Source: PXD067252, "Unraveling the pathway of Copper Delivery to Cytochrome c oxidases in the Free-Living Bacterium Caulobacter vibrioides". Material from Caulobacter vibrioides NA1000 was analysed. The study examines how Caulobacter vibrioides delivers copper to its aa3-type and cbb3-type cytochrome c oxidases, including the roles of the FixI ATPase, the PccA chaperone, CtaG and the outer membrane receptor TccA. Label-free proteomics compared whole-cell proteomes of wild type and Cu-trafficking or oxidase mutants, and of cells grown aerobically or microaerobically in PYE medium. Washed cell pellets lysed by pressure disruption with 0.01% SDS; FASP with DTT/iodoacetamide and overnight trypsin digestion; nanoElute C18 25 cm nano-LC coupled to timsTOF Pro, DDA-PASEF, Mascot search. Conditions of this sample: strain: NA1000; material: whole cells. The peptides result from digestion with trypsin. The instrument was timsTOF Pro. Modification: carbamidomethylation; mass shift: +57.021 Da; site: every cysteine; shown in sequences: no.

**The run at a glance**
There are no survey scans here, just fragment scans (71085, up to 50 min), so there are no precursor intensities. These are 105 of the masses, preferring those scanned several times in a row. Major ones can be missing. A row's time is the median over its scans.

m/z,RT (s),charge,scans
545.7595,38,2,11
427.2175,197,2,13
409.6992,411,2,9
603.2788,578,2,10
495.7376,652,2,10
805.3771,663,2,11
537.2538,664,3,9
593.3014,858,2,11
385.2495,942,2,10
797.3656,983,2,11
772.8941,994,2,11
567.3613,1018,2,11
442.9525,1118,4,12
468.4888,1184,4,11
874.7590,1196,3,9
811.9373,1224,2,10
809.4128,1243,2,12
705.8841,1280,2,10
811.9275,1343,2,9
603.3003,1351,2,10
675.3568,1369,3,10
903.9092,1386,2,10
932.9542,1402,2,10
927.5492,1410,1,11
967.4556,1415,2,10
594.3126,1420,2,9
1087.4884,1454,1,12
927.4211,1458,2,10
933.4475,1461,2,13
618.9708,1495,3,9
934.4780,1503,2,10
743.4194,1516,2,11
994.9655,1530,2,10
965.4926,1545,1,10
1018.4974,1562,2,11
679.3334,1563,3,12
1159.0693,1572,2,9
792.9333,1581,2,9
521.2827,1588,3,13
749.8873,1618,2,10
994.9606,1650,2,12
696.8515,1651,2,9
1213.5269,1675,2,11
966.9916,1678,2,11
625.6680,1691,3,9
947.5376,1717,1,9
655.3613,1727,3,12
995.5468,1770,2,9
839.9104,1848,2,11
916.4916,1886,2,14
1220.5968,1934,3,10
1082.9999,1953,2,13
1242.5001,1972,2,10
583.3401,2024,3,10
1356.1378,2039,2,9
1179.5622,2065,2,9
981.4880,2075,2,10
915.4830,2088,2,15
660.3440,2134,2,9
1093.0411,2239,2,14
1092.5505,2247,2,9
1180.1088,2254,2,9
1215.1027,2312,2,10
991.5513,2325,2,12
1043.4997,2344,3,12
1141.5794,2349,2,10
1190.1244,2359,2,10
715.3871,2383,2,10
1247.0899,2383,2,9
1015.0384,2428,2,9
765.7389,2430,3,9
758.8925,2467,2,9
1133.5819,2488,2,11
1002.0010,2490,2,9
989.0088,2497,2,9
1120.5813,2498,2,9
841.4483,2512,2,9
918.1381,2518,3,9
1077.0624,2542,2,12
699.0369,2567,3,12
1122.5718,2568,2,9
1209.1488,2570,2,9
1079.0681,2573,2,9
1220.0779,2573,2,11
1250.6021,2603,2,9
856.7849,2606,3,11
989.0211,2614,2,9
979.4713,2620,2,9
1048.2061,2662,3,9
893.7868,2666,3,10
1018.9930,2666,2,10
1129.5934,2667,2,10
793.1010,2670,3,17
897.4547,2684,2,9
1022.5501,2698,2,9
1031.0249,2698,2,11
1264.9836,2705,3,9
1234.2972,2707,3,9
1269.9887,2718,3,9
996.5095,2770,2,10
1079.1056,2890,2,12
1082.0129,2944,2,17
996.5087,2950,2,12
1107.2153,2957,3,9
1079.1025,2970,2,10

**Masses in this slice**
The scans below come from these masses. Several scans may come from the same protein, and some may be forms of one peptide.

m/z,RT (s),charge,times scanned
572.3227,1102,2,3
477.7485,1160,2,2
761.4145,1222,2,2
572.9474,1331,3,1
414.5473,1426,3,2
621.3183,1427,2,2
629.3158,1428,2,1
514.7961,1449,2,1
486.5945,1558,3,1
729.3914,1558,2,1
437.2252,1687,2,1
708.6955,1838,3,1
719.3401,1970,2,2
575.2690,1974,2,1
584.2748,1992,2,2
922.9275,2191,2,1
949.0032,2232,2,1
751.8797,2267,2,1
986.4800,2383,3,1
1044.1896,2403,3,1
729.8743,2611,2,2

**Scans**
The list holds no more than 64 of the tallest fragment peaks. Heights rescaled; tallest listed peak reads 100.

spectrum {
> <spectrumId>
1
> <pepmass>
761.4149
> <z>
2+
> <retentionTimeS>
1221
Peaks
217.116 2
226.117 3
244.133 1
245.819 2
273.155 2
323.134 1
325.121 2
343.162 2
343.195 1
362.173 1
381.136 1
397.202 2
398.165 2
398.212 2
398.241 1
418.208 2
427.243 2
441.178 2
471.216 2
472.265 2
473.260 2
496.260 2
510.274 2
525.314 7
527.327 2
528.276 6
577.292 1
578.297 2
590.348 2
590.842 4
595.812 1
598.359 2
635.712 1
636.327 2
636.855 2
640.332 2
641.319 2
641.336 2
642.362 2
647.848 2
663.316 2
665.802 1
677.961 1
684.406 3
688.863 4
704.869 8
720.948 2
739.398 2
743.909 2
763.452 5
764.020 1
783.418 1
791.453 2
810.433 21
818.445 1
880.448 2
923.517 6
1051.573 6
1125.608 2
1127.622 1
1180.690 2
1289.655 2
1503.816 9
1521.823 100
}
Best match: LNDKGAIAVDKYSK
Reliability: 0.99
Next best: none in contention
Source protein: Glutathione reductase (CCNA_02387, A0A0H3C9N8)
Ion assignments: 1521.823 [precursor] | 810.433 [y7] | 704.869 [y13 2+] | 525.314 [y4] | 923.517 [y8] | 1051.573 [y10] | 528.276 [b5] | 343.162 [b3] | 636.327 [b12-NH3 2+] | 647.848 [y12 2+] | 739.398 [y6] | 397.202 [y3] | 590.348 [y11 2+] | 640.332 [y5] | 1125.608 [b11] | 217.116 [y2-NH3] | 510.274 [b5-H2O] | 343.195 [int. VDK]

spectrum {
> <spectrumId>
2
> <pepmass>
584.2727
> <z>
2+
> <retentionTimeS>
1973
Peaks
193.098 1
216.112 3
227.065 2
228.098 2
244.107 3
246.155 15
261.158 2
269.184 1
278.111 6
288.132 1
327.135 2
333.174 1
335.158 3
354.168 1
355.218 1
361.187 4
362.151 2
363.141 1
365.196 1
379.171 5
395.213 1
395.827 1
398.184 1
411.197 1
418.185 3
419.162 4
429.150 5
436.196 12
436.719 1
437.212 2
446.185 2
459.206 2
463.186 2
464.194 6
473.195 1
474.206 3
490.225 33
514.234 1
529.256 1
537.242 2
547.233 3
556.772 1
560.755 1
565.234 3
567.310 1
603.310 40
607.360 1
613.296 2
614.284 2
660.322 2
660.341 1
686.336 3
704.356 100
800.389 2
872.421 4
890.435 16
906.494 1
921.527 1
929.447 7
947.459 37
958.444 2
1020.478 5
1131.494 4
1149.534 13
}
Best match: GYGWTIEDAR
Reliability: 0.99
Next best: none in contention
Source protein: Glutathione reductase (CCNA_02387, A0A0H3C9N8)
Ion assignments: 704.356 [y6] | 603.310 [y5] | 947.459 [y8] | 490.225 [y4] | 890.435 [y7] | 246.155 [y2] | 436.196 [a4] | 929.447 [y8-H2O] | 464.194 [b4] | 278.111 [b3] | 872.421 [y7-H2O] | 361.187 [y3] | 565.234 [b5] | 244.107 [int. GW] | 686.336 [y6-H2O] | 216.112 [int. GW-CO] | 547.233 [b5-H2O] | 446.185 [b4-H2O] | 459.206 [int. TIED] | 537.242 [a5] | 660.322 [b6-H2O] | 437.212 [y7-NH3 2+] | 473.195 [y4-NH3] | 193.098 [a2] | 288.132 [int. WT] | 436.719 [y7-H2O 2+]

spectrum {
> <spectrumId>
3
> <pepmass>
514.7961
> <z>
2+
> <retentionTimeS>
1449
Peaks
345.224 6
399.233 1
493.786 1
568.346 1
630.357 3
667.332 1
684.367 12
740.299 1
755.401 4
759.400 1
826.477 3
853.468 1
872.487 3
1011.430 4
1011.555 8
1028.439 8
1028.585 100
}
Best match: RLEGLDAVR
Reliability: 0.95
Next best: none in contention
Source protein: NTF2 superfamily protein (CCNA_01267, A0A0H3C7J4)
Ion assignments: 1028.585 [precursor] | 684.367 [b6] | 345.224 [y3] | 755.401 [b7] | 872.487 [y8] | 630.357 [y6] | 399.233 [b3] | 759.400 [y7]

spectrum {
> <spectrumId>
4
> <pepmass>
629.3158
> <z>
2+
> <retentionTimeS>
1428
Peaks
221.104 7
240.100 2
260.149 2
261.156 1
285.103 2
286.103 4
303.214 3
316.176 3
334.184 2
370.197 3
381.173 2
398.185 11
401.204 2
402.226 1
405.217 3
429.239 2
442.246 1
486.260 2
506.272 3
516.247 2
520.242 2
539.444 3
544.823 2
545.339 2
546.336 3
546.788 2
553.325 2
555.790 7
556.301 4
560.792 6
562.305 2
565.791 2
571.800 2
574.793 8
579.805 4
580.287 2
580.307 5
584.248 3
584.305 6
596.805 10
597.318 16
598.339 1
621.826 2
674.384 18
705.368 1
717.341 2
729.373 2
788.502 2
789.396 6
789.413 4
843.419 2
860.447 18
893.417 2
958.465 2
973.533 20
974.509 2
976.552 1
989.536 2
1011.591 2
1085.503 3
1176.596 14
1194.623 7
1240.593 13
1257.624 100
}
Best match: M[Oxidation]HLADELEKR
Reliability: 0.99
Next best: none in contention
Source protein: Glutathione reductase (CCNA_02387, A0A0H3C9N8)
Ion assignments: 1257.624 [precursor] | 973.533 [y8] | 860.447 [y7] | 674.384 [y5] | 597.318 [precursor-CH4SO 2+] | 398.185 [b3] | 555.790 [y9 2+] | 221.104 [b2-CH4SO] | 789.413 [y6] | 303.214 [y2] | 584.248 [b5] | 370.197 [a3] | 545.339 [y4] | 285.103 [b2] | 843.419 [y7-NH3] | 546.788 [y9-H2O 2+]

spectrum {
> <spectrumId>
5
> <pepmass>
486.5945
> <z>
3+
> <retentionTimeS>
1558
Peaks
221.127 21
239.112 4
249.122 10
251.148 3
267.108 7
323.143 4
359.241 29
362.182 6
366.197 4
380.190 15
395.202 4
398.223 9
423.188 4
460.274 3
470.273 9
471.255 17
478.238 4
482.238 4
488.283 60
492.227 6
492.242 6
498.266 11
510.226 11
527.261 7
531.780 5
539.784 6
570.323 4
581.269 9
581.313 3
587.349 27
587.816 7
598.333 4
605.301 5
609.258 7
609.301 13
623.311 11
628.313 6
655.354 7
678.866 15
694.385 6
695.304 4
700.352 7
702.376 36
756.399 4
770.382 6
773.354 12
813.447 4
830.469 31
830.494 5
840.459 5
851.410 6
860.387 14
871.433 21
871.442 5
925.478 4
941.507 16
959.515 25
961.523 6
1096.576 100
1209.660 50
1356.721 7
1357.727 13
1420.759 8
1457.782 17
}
Best match: TFLHEKDVEIAR
Reliability: 0.99
Next best: none in contention
Source protein: Glutathione reductase (CCNA_02387, A0A0H3C9N8)
Ion assignments: 1096.576 [y9] | 488.283 [y4] | 1209.660 [y10] | 702.376 [y6] | 830.469 [y7] | 359.241 [y3] | 587.349 [y5] | 959.515 [y8] | 221.127 [a2] | 871.433 [b7] | 471.255 [y4-NH3] | 1457.782 [precursor] | 941.507 [y8-H2O] | 678.866 [y11 2+] | 380.190 [int. LHE] | 249.122 [b2] | 470.273 [y4-H2O] | 267.108 [int. HE] | 527.261 [int. FLHE] | 1356.721 [y11] | 362.182 [int. LHE-H2O] | 628.313 [b5] | 539.784 [y9-H2O 2+] | 395.202 [int. HEK] | 813.447 [y7-NH3] | 756.399 [b6] | 366.197 [y9 3+] | 570.323 [y5-NH3] | 239.112 [int. HE-CO] | 251.148 [int. LH]

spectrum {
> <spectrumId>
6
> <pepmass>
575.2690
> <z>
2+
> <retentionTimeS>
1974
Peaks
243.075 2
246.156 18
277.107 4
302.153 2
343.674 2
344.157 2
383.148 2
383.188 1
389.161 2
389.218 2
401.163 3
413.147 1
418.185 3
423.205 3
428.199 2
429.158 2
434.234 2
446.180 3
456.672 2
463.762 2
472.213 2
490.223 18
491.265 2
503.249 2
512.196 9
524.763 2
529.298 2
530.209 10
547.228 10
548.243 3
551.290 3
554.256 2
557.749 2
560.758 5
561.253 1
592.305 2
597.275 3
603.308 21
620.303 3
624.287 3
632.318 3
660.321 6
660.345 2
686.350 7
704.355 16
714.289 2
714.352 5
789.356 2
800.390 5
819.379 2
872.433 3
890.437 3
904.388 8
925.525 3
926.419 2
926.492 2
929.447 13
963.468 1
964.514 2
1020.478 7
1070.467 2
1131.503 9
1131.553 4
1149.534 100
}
Best match: unknown

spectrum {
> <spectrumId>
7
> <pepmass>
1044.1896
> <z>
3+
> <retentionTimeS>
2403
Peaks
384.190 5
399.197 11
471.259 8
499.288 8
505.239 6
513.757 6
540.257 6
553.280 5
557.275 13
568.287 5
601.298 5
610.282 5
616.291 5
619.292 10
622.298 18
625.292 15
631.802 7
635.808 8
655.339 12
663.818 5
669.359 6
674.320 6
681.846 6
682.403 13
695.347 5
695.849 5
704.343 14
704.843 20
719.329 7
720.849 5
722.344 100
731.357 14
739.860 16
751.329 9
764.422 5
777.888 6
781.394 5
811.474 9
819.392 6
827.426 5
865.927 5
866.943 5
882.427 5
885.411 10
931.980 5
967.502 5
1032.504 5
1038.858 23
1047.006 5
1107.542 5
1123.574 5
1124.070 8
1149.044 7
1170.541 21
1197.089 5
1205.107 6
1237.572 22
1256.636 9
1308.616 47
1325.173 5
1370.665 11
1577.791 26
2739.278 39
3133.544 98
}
Best match: GIDGAAHEGSLATGAVAVLGGGVGDIYPPEHDK
Reliability: 0.99
Next best: none in contention
Source protein: DNA recombination-mediator protein A, SMF family (dprA, A0A0H3C9B5)
Ion assignments: 722.344 [y6] | 1308.616 [b15] | 1577.791 [b18] | 1237.572 [b14] | 1170.541 [y10] | 704.843 [b16 2+ iso1] | 622.298 [b7] | 739.860 [b17 2+] | 625.292 [y5] | 704.343 [b16 2+] | 399.197 [y3] | 619.292 [b14 2+] | 885.411 [y7] | 751.329 [b8] | 471.259 [int. IYPP] | 1124.070 [b26 2+ iso1] | 1205.107 [b27 2+] | 540.257 [b12 2+] | 610.282 [b14-H2O 2+] | 695.849 [b16-H2O 2+ iso1] | 695.347 [b16-H2O 2+] | 1123.574 [b26 2+] | 720.849 [y14 2+] | 663.818 [y12 2+]

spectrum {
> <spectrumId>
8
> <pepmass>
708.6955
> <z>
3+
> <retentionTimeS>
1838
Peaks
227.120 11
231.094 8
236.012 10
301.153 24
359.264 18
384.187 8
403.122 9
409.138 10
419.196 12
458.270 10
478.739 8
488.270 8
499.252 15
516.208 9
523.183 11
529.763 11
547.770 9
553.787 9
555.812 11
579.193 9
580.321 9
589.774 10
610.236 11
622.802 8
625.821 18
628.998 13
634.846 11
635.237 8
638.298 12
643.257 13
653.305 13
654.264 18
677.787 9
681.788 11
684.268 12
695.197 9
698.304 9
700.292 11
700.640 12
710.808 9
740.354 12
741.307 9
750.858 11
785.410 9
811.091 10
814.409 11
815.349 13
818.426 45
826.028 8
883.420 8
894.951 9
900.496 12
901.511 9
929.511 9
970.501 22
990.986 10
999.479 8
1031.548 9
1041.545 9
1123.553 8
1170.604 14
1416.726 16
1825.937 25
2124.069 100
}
Best match: KGDPASPGFLAQHGDSEAVLK
Reliability: 0.90
Next best: none in contention
Source protein: glycerophosphodiester phosphodiesterase (CCNA_03381, A0A0H3CC62)
Ion assignments: 2124.069 [precursor] | 818.426 [y8] | 301.153 [b3] | 970.501 [b10] | 625.821 [y12-NH3 2+] | 359.264 [y3] | 1041.545 [b11] | 883.420 [b18 2+]

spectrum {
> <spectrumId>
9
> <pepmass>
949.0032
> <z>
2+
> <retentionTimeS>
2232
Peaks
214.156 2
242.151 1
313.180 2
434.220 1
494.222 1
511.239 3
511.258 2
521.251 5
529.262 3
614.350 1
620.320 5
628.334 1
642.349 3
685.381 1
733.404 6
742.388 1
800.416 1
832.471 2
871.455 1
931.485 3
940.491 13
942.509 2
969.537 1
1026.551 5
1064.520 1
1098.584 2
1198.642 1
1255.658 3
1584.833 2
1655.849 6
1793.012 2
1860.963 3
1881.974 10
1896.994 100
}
Best match: QLATDLGTAGHVIVSGMAR
Reliability: 0.99
Next best: none in contention
Source protein: DNA recombination-mediator protein A, SMF family (dprA, A0A0H3C9B5)
Ion assignments: 1896.994 [precursor] | 940.491 [precursor-NH3 2+] | 1655.849 [y17] | 733.404 [y7] | 620.320 [y6] | 521.251 [y5] | 1026.551 [y10] | 529.262 [b5] | 642.349 [b6] | 1255.658 [y13] | 511.258 [b5-H2O] | 1584.833 [y16] | 214.156 [a2] | 832.471 [y8] | 242.151 [b2] | 871.455 [b9] | 800.416 [b8] | 742.388 [y15 2+] | 969.537 [y9] | 628.334 [y13 2+] | 434.220 [y4] | 614.350 [a6] | 1198.642 [y12]

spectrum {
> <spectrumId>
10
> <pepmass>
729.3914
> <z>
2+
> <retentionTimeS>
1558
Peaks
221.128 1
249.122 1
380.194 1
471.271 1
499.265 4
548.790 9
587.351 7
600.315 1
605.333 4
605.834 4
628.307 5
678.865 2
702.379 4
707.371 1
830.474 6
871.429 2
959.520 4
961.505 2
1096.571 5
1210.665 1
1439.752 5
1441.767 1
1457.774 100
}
Same neutral mass as scan 5, at another charge and at about the same time. Shared peaks include that scan's b5, b7, y5, y6, y7, y8, y9 and y11 2+.
Best match: TFLHEKDVEIAR
Reliability: 0.99
Next best: none in contention
Source protein: Glutathione reductase (CCNA_02387, A0A0H3C9N8)
Ion assignments: 1457.774 [precursor] | 548.790 [y9 2+] | 587.351 [y5] | 830.474 [y7] | 628.307 [b5] | 1096.571 [y9] | 605.834 [y10 2+ iso1] | 605.333 [y10 2+] | 702.379 [y6] | 499.265 [b4] | 959.520 [y8] | 871.429 [b7] | 678.865 [y11 2+] | 249.122 [b2] | 600.315 [a5] | 380.194 [int. LHE] | 471.271 [a4] | 221.128 [a2]

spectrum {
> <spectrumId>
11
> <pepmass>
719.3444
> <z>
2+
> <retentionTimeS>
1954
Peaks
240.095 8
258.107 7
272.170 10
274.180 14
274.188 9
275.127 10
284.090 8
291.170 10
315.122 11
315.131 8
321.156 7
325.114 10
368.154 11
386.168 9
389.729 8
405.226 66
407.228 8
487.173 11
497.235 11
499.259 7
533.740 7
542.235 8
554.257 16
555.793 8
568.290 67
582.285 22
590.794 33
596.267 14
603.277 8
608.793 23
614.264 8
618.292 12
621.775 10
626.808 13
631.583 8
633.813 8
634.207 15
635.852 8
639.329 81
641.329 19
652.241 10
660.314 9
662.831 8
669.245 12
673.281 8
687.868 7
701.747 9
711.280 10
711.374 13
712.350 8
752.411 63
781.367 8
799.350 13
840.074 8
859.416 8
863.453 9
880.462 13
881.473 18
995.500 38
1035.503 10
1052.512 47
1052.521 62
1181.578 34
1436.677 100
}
Best match: ADAQGDQLAYMVR
Reliability: 0.99
Next best: none in contention
Source protein: Cytochrome P450 family protein (CCNA_03092, A0A0H3CCC4)
Ion assignments: 639.329 [y5] | 568.290 [y4] | 405.226 [y3] | 752.411 [y6] | 1052.521 [y9] | 995.500 [y8] | 590.794 [y10 2+] | 582.285 [y10-NH3 2+] | 799.350 [b8] | 880.462 [y7] | 669.245 [b7-NH3] | 368.154 [b4-H2O] | 1035.503 [y9-NH3] | 386.168 [b4] | 274.188 [y2] | 863.453 [y7-NH3] | 240.095 [b3-H2O] | 315.131 [int. DAQ] | 258.107 [b3]

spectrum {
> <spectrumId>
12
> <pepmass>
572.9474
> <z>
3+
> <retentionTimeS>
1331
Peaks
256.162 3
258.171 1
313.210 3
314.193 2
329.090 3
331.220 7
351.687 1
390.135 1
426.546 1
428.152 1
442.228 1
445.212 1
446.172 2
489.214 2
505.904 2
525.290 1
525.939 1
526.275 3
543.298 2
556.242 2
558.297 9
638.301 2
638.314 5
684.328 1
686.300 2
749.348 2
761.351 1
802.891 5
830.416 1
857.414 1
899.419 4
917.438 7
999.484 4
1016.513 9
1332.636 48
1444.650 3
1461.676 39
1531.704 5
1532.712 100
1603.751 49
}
Best match: LAAEGCVVSESAPDRR
Reliability: 0.99
Next best: none in contention
Source protein: DNA recombination-mediator protein A, SMF family (dprA, A0A0H3C9B5)
Ion assignments: 1532.712 [y14] | 1603.751 [y15] | 1332.636 [y12] | 1461.676 [y13] | 1016.513 [y9] | 558.297 [y10 2+] | 917.438 [y8] | 331.220 [y2] | 638.314 [y11 2+] | 999.484 [y9-NH3] | 899.419 [y8-H2O] | 1444.650 [y13-NH3] | 526.275 [y4-NH3] | 256.162 [b3] | 313.210 [y2-H2O] | 543.298 [y4] | 446.172 [int. EGCV] | 314.193 [y2-NH3] | 830.416 [y7] | 442.228 [b5] | 525.290 [y4-H2O]

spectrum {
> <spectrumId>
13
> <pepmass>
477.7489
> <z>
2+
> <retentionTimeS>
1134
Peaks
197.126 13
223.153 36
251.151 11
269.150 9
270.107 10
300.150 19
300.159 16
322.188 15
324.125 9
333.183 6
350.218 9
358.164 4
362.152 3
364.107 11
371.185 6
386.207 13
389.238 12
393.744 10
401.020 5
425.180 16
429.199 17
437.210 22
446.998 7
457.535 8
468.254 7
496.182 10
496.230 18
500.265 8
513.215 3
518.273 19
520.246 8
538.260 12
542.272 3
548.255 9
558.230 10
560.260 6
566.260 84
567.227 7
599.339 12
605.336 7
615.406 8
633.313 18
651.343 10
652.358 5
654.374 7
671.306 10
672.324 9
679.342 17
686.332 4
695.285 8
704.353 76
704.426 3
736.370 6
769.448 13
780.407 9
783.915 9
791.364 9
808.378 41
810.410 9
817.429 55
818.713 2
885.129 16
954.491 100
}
Best match: HLADELEK
Reliability: 0.99
Next best: none in contention
Source protein: Glutathione reductase (CCNA_02387, A0A0H3C9N8)
Ion assignments: 954.491 [precursor] | 566.260 [b5] | 704.353 [y6] | 817.429 [y7] | 808.378 [b7] | 223.153 [a2] | 437.210 [b4] | 518.273 [y4] | 633.313 [y5] | 679.342 [b6] | 429.199 [int. LADE] | 322.188 [b3] | 389.238 [y3] | 538.260 [a5] | 251.151 [b2] | 651.343 [a6] | 548.255 [b5-H2O] | 500.265 [y4-H2O] | 358.164 [int. DEL] | 686.332 [y6-H2O]

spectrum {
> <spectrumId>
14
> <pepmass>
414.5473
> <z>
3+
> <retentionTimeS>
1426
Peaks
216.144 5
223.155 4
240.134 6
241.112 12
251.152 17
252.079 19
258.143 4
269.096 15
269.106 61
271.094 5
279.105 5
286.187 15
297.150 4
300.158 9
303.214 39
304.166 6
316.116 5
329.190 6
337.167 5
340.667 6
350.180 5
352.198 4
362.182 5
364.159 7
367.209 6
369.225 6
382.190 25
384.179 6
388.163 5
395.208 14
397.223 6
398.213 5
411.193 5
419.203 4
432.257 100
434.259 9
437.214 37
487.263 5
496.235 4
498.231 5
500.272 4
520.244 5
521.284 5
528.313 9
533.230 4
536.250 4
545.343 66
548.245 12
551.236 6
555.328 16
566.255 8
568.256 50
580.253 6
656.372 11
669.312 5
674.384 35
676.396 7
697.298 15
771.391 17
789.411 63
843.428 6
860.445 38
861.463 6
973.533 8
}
Against scan 4, this peptide measures about 16.00 Da lighter. Shared peaks include that scan's y2, y4, y5, y6, y7 and y8. Moved by the same mass: scan 4's b2 to 269.106, b3 to 382.190, b5 to 568.256.
Best match: MHLADELEKR
Reliability: 0.99
Next best: none in contention
Source protein: Glutathione reductase (CCNA_02387, A0A0H3C9N8)
Ion assignments: 432.257 [y3] | 545.343 [y4] | 789.411 [y6] | 269.106 [b2] | 568.256 [b5] | 303.214 [y2] | 860.445 [y7] | 437.214 [int. HLAD] | 674.384 [y5] | 382.190 [b3] | 771.391 [y6-H2O] | 251.152 [int. HL] | 286.187 [y2-NH3] | 697.298 [b6] | 395.208 [y6 2+] | 241.112 [a2] | 656.372 [y5-H2O] | 528.313 [y4-NH3] | 300.158 [int. LAD] | 973.533 [y8] | 240.134 [int. EK-H2O] | 843.428 [y7-NH3] | 316.116 [int. ADE] | 223.155 [int. HL-CO] | 500.272 [int. ELEK] | 258.143 [int. EK]

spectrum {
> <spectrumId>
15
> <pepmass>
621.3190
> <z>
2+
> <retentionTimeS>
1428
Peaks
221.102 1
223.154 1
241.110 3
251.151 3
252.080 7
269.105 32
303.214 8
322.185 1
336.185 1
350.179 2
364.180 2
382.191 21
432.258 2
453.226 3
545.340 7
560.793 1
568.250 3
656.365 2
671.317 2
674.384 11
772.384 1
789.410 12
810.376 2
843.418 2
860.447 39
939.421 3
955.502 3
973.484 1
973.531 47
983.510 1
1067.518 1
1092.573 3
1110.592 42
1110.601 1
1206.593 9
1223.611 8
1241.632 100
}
Same neutral mass as scan 14, in a different charge state and at about the same time. The peaks in common include that scan's b5, y2, y3, y4, y5, y6, y7 and y8.
Best match: MHLADELEKR
Reliability: 0.99
Next best: none in contention
Source protein: Glutathione reductase (CCNA_02387, A0A0H3C9N8)
Ion assignments: 1241.632 [precursor] | 973.531 [y8] | 1110.592 [y9] | 860.447 [y7] | 269.105 [b2] | 382.191 [b3] | 789.410 [y6] | 674.384 [y5] | 303.214 [y2] | 545.340 [y4] | 453.226 [b4] | 241.110 [a2] | 568.250 [b5] | 1092.573 [y9-H2O] | 251.151 [int. HL] | 939.421 [b8] | 364.180 [b3-H2O] | 843.418 [y7-NH3] | 656.365 [y5-H2O] | 810.376 [b7] | 432.258 [y3] | 1067.518 [b9] | 322.185 [int. HLA] | 223.154 [int. HL-CO] | 772.384 [y6-NH3]

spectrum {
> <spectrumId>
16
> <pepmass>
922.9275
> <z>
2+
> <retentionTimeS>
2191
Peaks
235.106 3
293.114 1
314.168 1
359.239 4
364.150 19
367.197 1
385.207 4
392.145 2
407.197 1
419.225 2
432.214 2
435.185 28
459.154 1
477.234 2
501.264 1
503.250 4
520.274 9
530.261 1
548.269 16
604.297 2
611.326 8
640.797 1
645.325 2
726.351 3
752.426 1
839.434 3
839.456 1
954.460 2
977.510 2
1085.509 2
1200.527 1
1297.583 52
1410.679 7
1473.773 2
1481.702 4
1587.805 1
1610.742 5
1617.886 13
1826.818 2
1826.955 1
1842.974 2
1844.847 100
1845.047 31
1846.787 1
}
Best match: AYEALPDMDIDHDALR
Reliability: 0.99
Next best: none in contention
Source protein: DNA recombination-mediator protein A, SMF family (dprA, A0A0H3C9B5)
Ion assignments: 1844.847 [precursor] | 1297.583 [y11] | 435.185 [b4] | 364.150 [b3] | 548.269 [b5] | 520.274 [a5] | 611.326 [y5] | 1410.679 [y12] | 1610.742 [y14] | 1481.702 [y13] | 359.239 [y3] | 235.106 [b2] | 726.351 [y6] | 839.434 [y7] | 477.234 [int. YEAL] | 1085.509 [y9] | 645.325 [b6] | 954.460 [y8] | 459.154 [int. PDMD] | 1200.527 [y10] | 530.261 [b5-H2O] | 314.168 [int. EAL] | 293.114 [int. YE]

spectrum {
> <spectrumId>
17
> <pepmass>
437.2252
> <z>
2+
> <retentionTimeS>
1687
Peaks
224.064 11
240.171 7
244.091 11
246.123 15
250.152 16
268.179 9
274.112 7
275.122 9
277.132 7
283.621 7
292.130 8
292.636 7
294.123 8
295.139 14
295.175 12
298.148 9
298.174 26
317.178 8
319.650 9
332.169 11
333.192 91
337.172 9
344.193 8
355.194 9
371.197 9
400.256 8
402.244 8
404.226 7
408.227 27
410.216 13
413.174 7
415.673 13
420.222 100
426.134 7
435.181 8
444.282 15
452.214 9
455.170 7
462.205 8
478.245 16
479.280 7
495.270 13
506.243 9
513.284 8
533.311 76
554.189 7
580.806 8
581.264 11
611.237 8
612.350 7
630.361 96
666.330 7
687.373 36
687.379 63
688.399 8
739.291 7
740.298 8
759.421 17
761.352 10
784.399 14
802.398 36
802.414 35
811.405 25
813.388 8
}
Best match: ADGPISWK
Reliability: 0.99
Next best: none in contention
Source protein: Protein NO VEIN C-terminal domain-containing protein (CCNA_01081, A0A0H3C6F8)
Ion assignments: 420.222 [y3] | 630.361 [y5] | 333.192 [y2] | 533.311 [y4] | 687.379 [y6] | 802.414 [y7] | 298.174 [int. PIS] | 784.399 [y7-H2O] | 244.091 [b3] | 355.194 [int. GPIS] | 344.193 [y6 2+] | 612.350 [y5-H2O]

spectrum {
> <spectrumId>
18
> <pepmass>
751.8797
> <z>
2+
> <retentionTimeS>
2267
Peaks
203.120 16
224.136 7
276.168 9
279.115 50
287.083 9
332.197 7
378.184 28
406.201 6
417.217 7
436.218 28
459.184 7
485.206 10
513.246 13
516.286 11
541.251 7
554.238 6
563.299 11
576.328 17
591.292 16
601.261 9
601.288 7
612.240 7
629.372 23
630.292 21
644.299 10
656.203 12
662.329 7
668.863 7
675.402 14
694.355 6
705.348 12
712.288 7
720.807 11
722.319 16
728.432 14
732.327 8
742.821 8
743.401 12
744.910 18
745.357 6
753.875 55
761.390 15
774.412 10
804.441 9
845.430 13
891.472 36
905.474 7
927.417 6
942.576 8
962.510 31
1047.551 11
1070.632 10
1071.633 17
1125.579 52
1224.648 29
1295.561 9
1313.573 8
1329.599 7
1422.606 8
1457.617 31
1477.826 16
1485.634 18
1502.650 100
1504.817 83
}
Best match: FMVYASEVTSQLK
Reliability: 0.99
Next best: none in contention
Source protein: Glutathione reductase (CCNA_02387, A0A0H3C9N8)
Ion assignments: 1125.579 [y10] | 279.115 [b2] | 891.472 [y8] | 962.510 [y9] | 1224.648 [y11] | 378.184 [b3] | 576.328 [y5] | 675.402 [y6] | 563.299 [y10 2+] | 804.441 [y7] | 541.251 [b4] | 927.417 [b8]

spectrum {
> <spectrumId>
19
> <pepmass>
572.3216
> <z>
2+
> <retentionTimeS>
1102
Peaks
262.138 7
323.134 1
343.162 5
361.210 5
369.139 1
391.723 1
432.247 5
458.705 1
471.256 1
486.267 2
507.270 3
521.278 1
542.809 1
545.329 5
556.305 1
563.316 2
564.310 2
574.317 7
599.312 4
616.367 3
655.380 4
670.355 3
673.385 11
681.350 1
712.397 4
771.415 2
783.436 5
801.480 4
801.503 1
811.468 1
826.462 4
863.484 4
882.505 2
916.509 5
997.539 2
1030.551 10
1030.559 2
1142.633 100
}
Relative to scan 1, this peptide measures about 378.19 Da lighter. The peaks in common include scan 1's b3. Moved by the same mass: that scan's y5 to 262.138 (y2 here), y6 to 361.210 (y3 here), y7 to 432.247 (y4 here), y8 to 545.329 (y5 here), y10 to 673.385 (y7 here).
Best match: LNDKGAIAVDK
Reliability: 0.99
Next best: none in contention
Source protein: Glutathione reductase (CCNA_02387, A0A0H3C9N8)
Ion assignments: 673.385 [y7] | 1030.551 [y10] | 262.138 [y2] | 343.162 [b3] | 432.247 [y4] | 545.329 [y5] | 916.509 [y9] | 361.210 [y3] | 783.436 [b8] | 801.480 [y8] | 712.397 [b7] | 599.312 [b6] | 655.380 [y7-H2O] | 507.270 [y10-NH3 2+] | 616.367 [y6] | 997.539 [b10] | 882.505 [b9] | 563.316 [precursor-H2O 2+] | 471.256 [b4]

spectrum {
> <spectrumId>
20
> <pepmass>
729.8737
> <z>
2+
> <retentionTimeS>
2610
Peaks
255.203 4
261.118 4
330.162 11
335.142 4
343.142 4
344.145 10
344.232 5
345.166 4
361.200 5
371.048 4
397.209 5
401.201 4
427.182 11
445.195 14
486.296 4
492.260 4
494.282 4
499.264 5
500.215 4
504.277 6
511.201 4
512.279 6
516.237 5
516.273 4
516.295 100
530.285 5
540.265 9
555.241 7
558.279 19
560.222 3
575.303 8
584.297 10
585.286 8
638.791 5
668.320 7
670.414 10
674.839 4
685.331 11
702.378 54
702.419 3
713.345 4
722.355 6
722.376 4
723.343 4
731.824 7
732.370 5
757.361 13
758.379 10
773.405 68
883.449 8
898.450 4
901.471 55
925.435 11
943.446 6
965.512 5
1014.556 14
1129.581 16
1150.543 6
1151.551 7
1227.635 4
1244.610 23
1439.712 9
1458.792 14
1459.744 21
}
Best match: TLDDLQAWPLMR
Reliability: 0.99
Next best: none in contention
Source protein: Cytochrome P450 family protein (CCNA_03092, A0A0H3CCC4)
Ion assignments: 516.295 [y4] | 773.405 [y6] | 901.471 [y7] | 702.378 [y5] | 1244.610 [y10] | 558.279 [b5] | 1129.581 [y9] | 1014.556 [y8] | 445.195 [b4] | 757.361 [b7] | 330.162 [b3] | 925.435 [b8-H2O] | 427.182 [b4-H2O] | 344.145 [int. LDD] | 540.265 [b5-H2O] | 668.320 [b6-H2O] | 943.446 [b8] | 499.264 [y4-NH3] | 530.285 [a5]

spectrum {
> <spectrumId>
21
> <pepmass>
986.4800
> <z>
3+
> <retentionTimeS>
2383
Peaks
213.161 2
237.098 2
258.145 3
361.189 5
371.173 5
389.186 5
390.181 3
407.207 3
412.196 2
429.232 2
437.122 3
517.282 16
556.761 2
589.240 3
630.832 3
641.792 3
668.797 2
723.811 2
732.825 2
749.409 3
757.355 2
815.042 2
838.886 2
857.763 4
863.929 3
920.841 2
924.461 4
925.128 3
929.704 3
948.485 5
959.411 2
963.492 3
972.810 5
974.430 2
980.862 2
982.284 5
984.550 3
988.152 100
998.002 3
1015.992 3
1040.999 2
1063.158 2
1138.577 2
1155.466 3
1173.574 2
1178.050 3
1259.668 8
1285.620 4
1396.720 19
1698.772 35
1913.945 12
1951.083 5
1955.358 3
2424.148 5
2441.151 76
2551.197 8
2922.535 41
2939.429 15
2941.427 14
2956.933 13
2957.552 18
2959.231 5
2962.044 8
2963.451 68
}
Best match: MGVTKPQWDSTCAVHPTLAEELVTMR
Reliability: 0.90
Next best: none in contention
Source protein: Glutathione reductase (CCNA_02387, A0A0H3C9N8)
Ion assignments: 2441.151 [y21] | 1698.772 [b15] | 1396.720 [y12] | 517.282 [b5] | 2551.197 [b23] | 1259.668 [y11] | 389.186 [b4] | 371.173 [b4-H2O] | 2424.148 [y21-NH3] | 948.485 [y8] | 361.189 [a4] | 863.929 [y15 2+] | 258.145 [int. GVT] | 390.181 [y3-NH3] | 407.207 [y3] | 556.761 [b10-H2O 2+] | 412.196 [int. PQW] | 1040.999 [b19 2+]

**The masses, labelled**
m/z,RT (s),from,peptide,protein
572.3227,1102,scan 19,LNDKGAIAVDK,Glutathione reductase (A0A0H3C9N8)
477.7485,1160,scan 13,HLADELEK,Glutathione reductase (A0A0H3C9N8)
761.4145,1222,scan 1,LNDKGAIAVDKYSK,Glutathione reductase (A0A0H3C9N8)
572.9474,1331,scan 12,LAAEGCVVSESAPDRR,dprA
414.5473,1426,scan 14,MHLADELEKR,Glutathione reductase (A0A0H3C9N8)
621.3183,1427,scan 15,MHLADELEKR,Glutathione reductase (A0A0H3C9N8)
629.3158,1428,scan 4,M[Oxidation]HLADELEKR,Glutathione reductase (A0A0H3C9N8)
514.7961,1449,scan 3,RLEGLDAVR,NTF2 superfamily protein (A0A0H3C7J4)
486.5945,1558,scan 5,TFLHEKDVEIAR,Glutathione reductase (A0A0H3C9N8)
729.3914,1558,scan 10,TFLHEKDVEIAR,Glutathione reductase (A0A0H3C9N8)
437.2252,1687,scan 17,ADGPISWK,Protein NO VEIN C-terminal domain-containing protein (A0A0H3C6F8)
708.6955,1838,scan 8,KGDPASPGFLAQHGDSEAVLK,glycerophosphodiester phosphodiesterase (A0A0H3CC62)
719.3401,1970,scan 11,ADAQGDQLAYMVR,Cytochrome P450 family protein (A0A0H3CCC4)
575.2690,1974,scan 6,unassigned,-
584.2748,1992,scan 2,GYGWTIEDAR,Glutathione reductase (A0A0H3C9N8)
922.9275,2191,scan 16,AYEALPDMDIDHDALR,dprA
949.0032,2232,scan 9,QLATDLGTAGHVIVSGMAR,dprA
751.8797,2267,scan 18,FMVYASEVTSQLK,Glutathione reductase (A0A0H3C9N8)
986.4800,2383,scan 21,MGVTKPQWDSTCAVHPTLAEELVTMR,Glutathione reductase (A0A0H3C9N8)
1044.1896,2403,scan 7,GIDGAAHEGSLATGAVAVLGGGVGDIYPPEHDK,dprA
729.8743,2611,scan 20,TLDDLQAWPLMR,Cytochrome P450 family protein (A0A0H3CCC4)

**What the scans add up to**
- Scans 1, 2, 4, 5, 10, 13, 14, 15, 18, 19 and 21: 8 peptides of Glutathione reductase (CCNA_02387, A0A0H3C9N8). These scans cover residues 53-65, 69-78, 83-94, 219-228, 286-299 and 429-454 of its 466 residues.
- Scans 7, 9, 12 and 16: 4 peptides of DNA recombination-mediator protein A, SMF family (dprA, A0A0H3C9B5). These scans cover residues 134-185, 190-205 and 298-313 of its 365 residues.
- Scans 11 and 20: 2 peptides of Cytochrome P450 family protein (CCNA_03092, A0A0H3CCC4). These scans cover residues 170-182 and 310-321 of its 458 residues.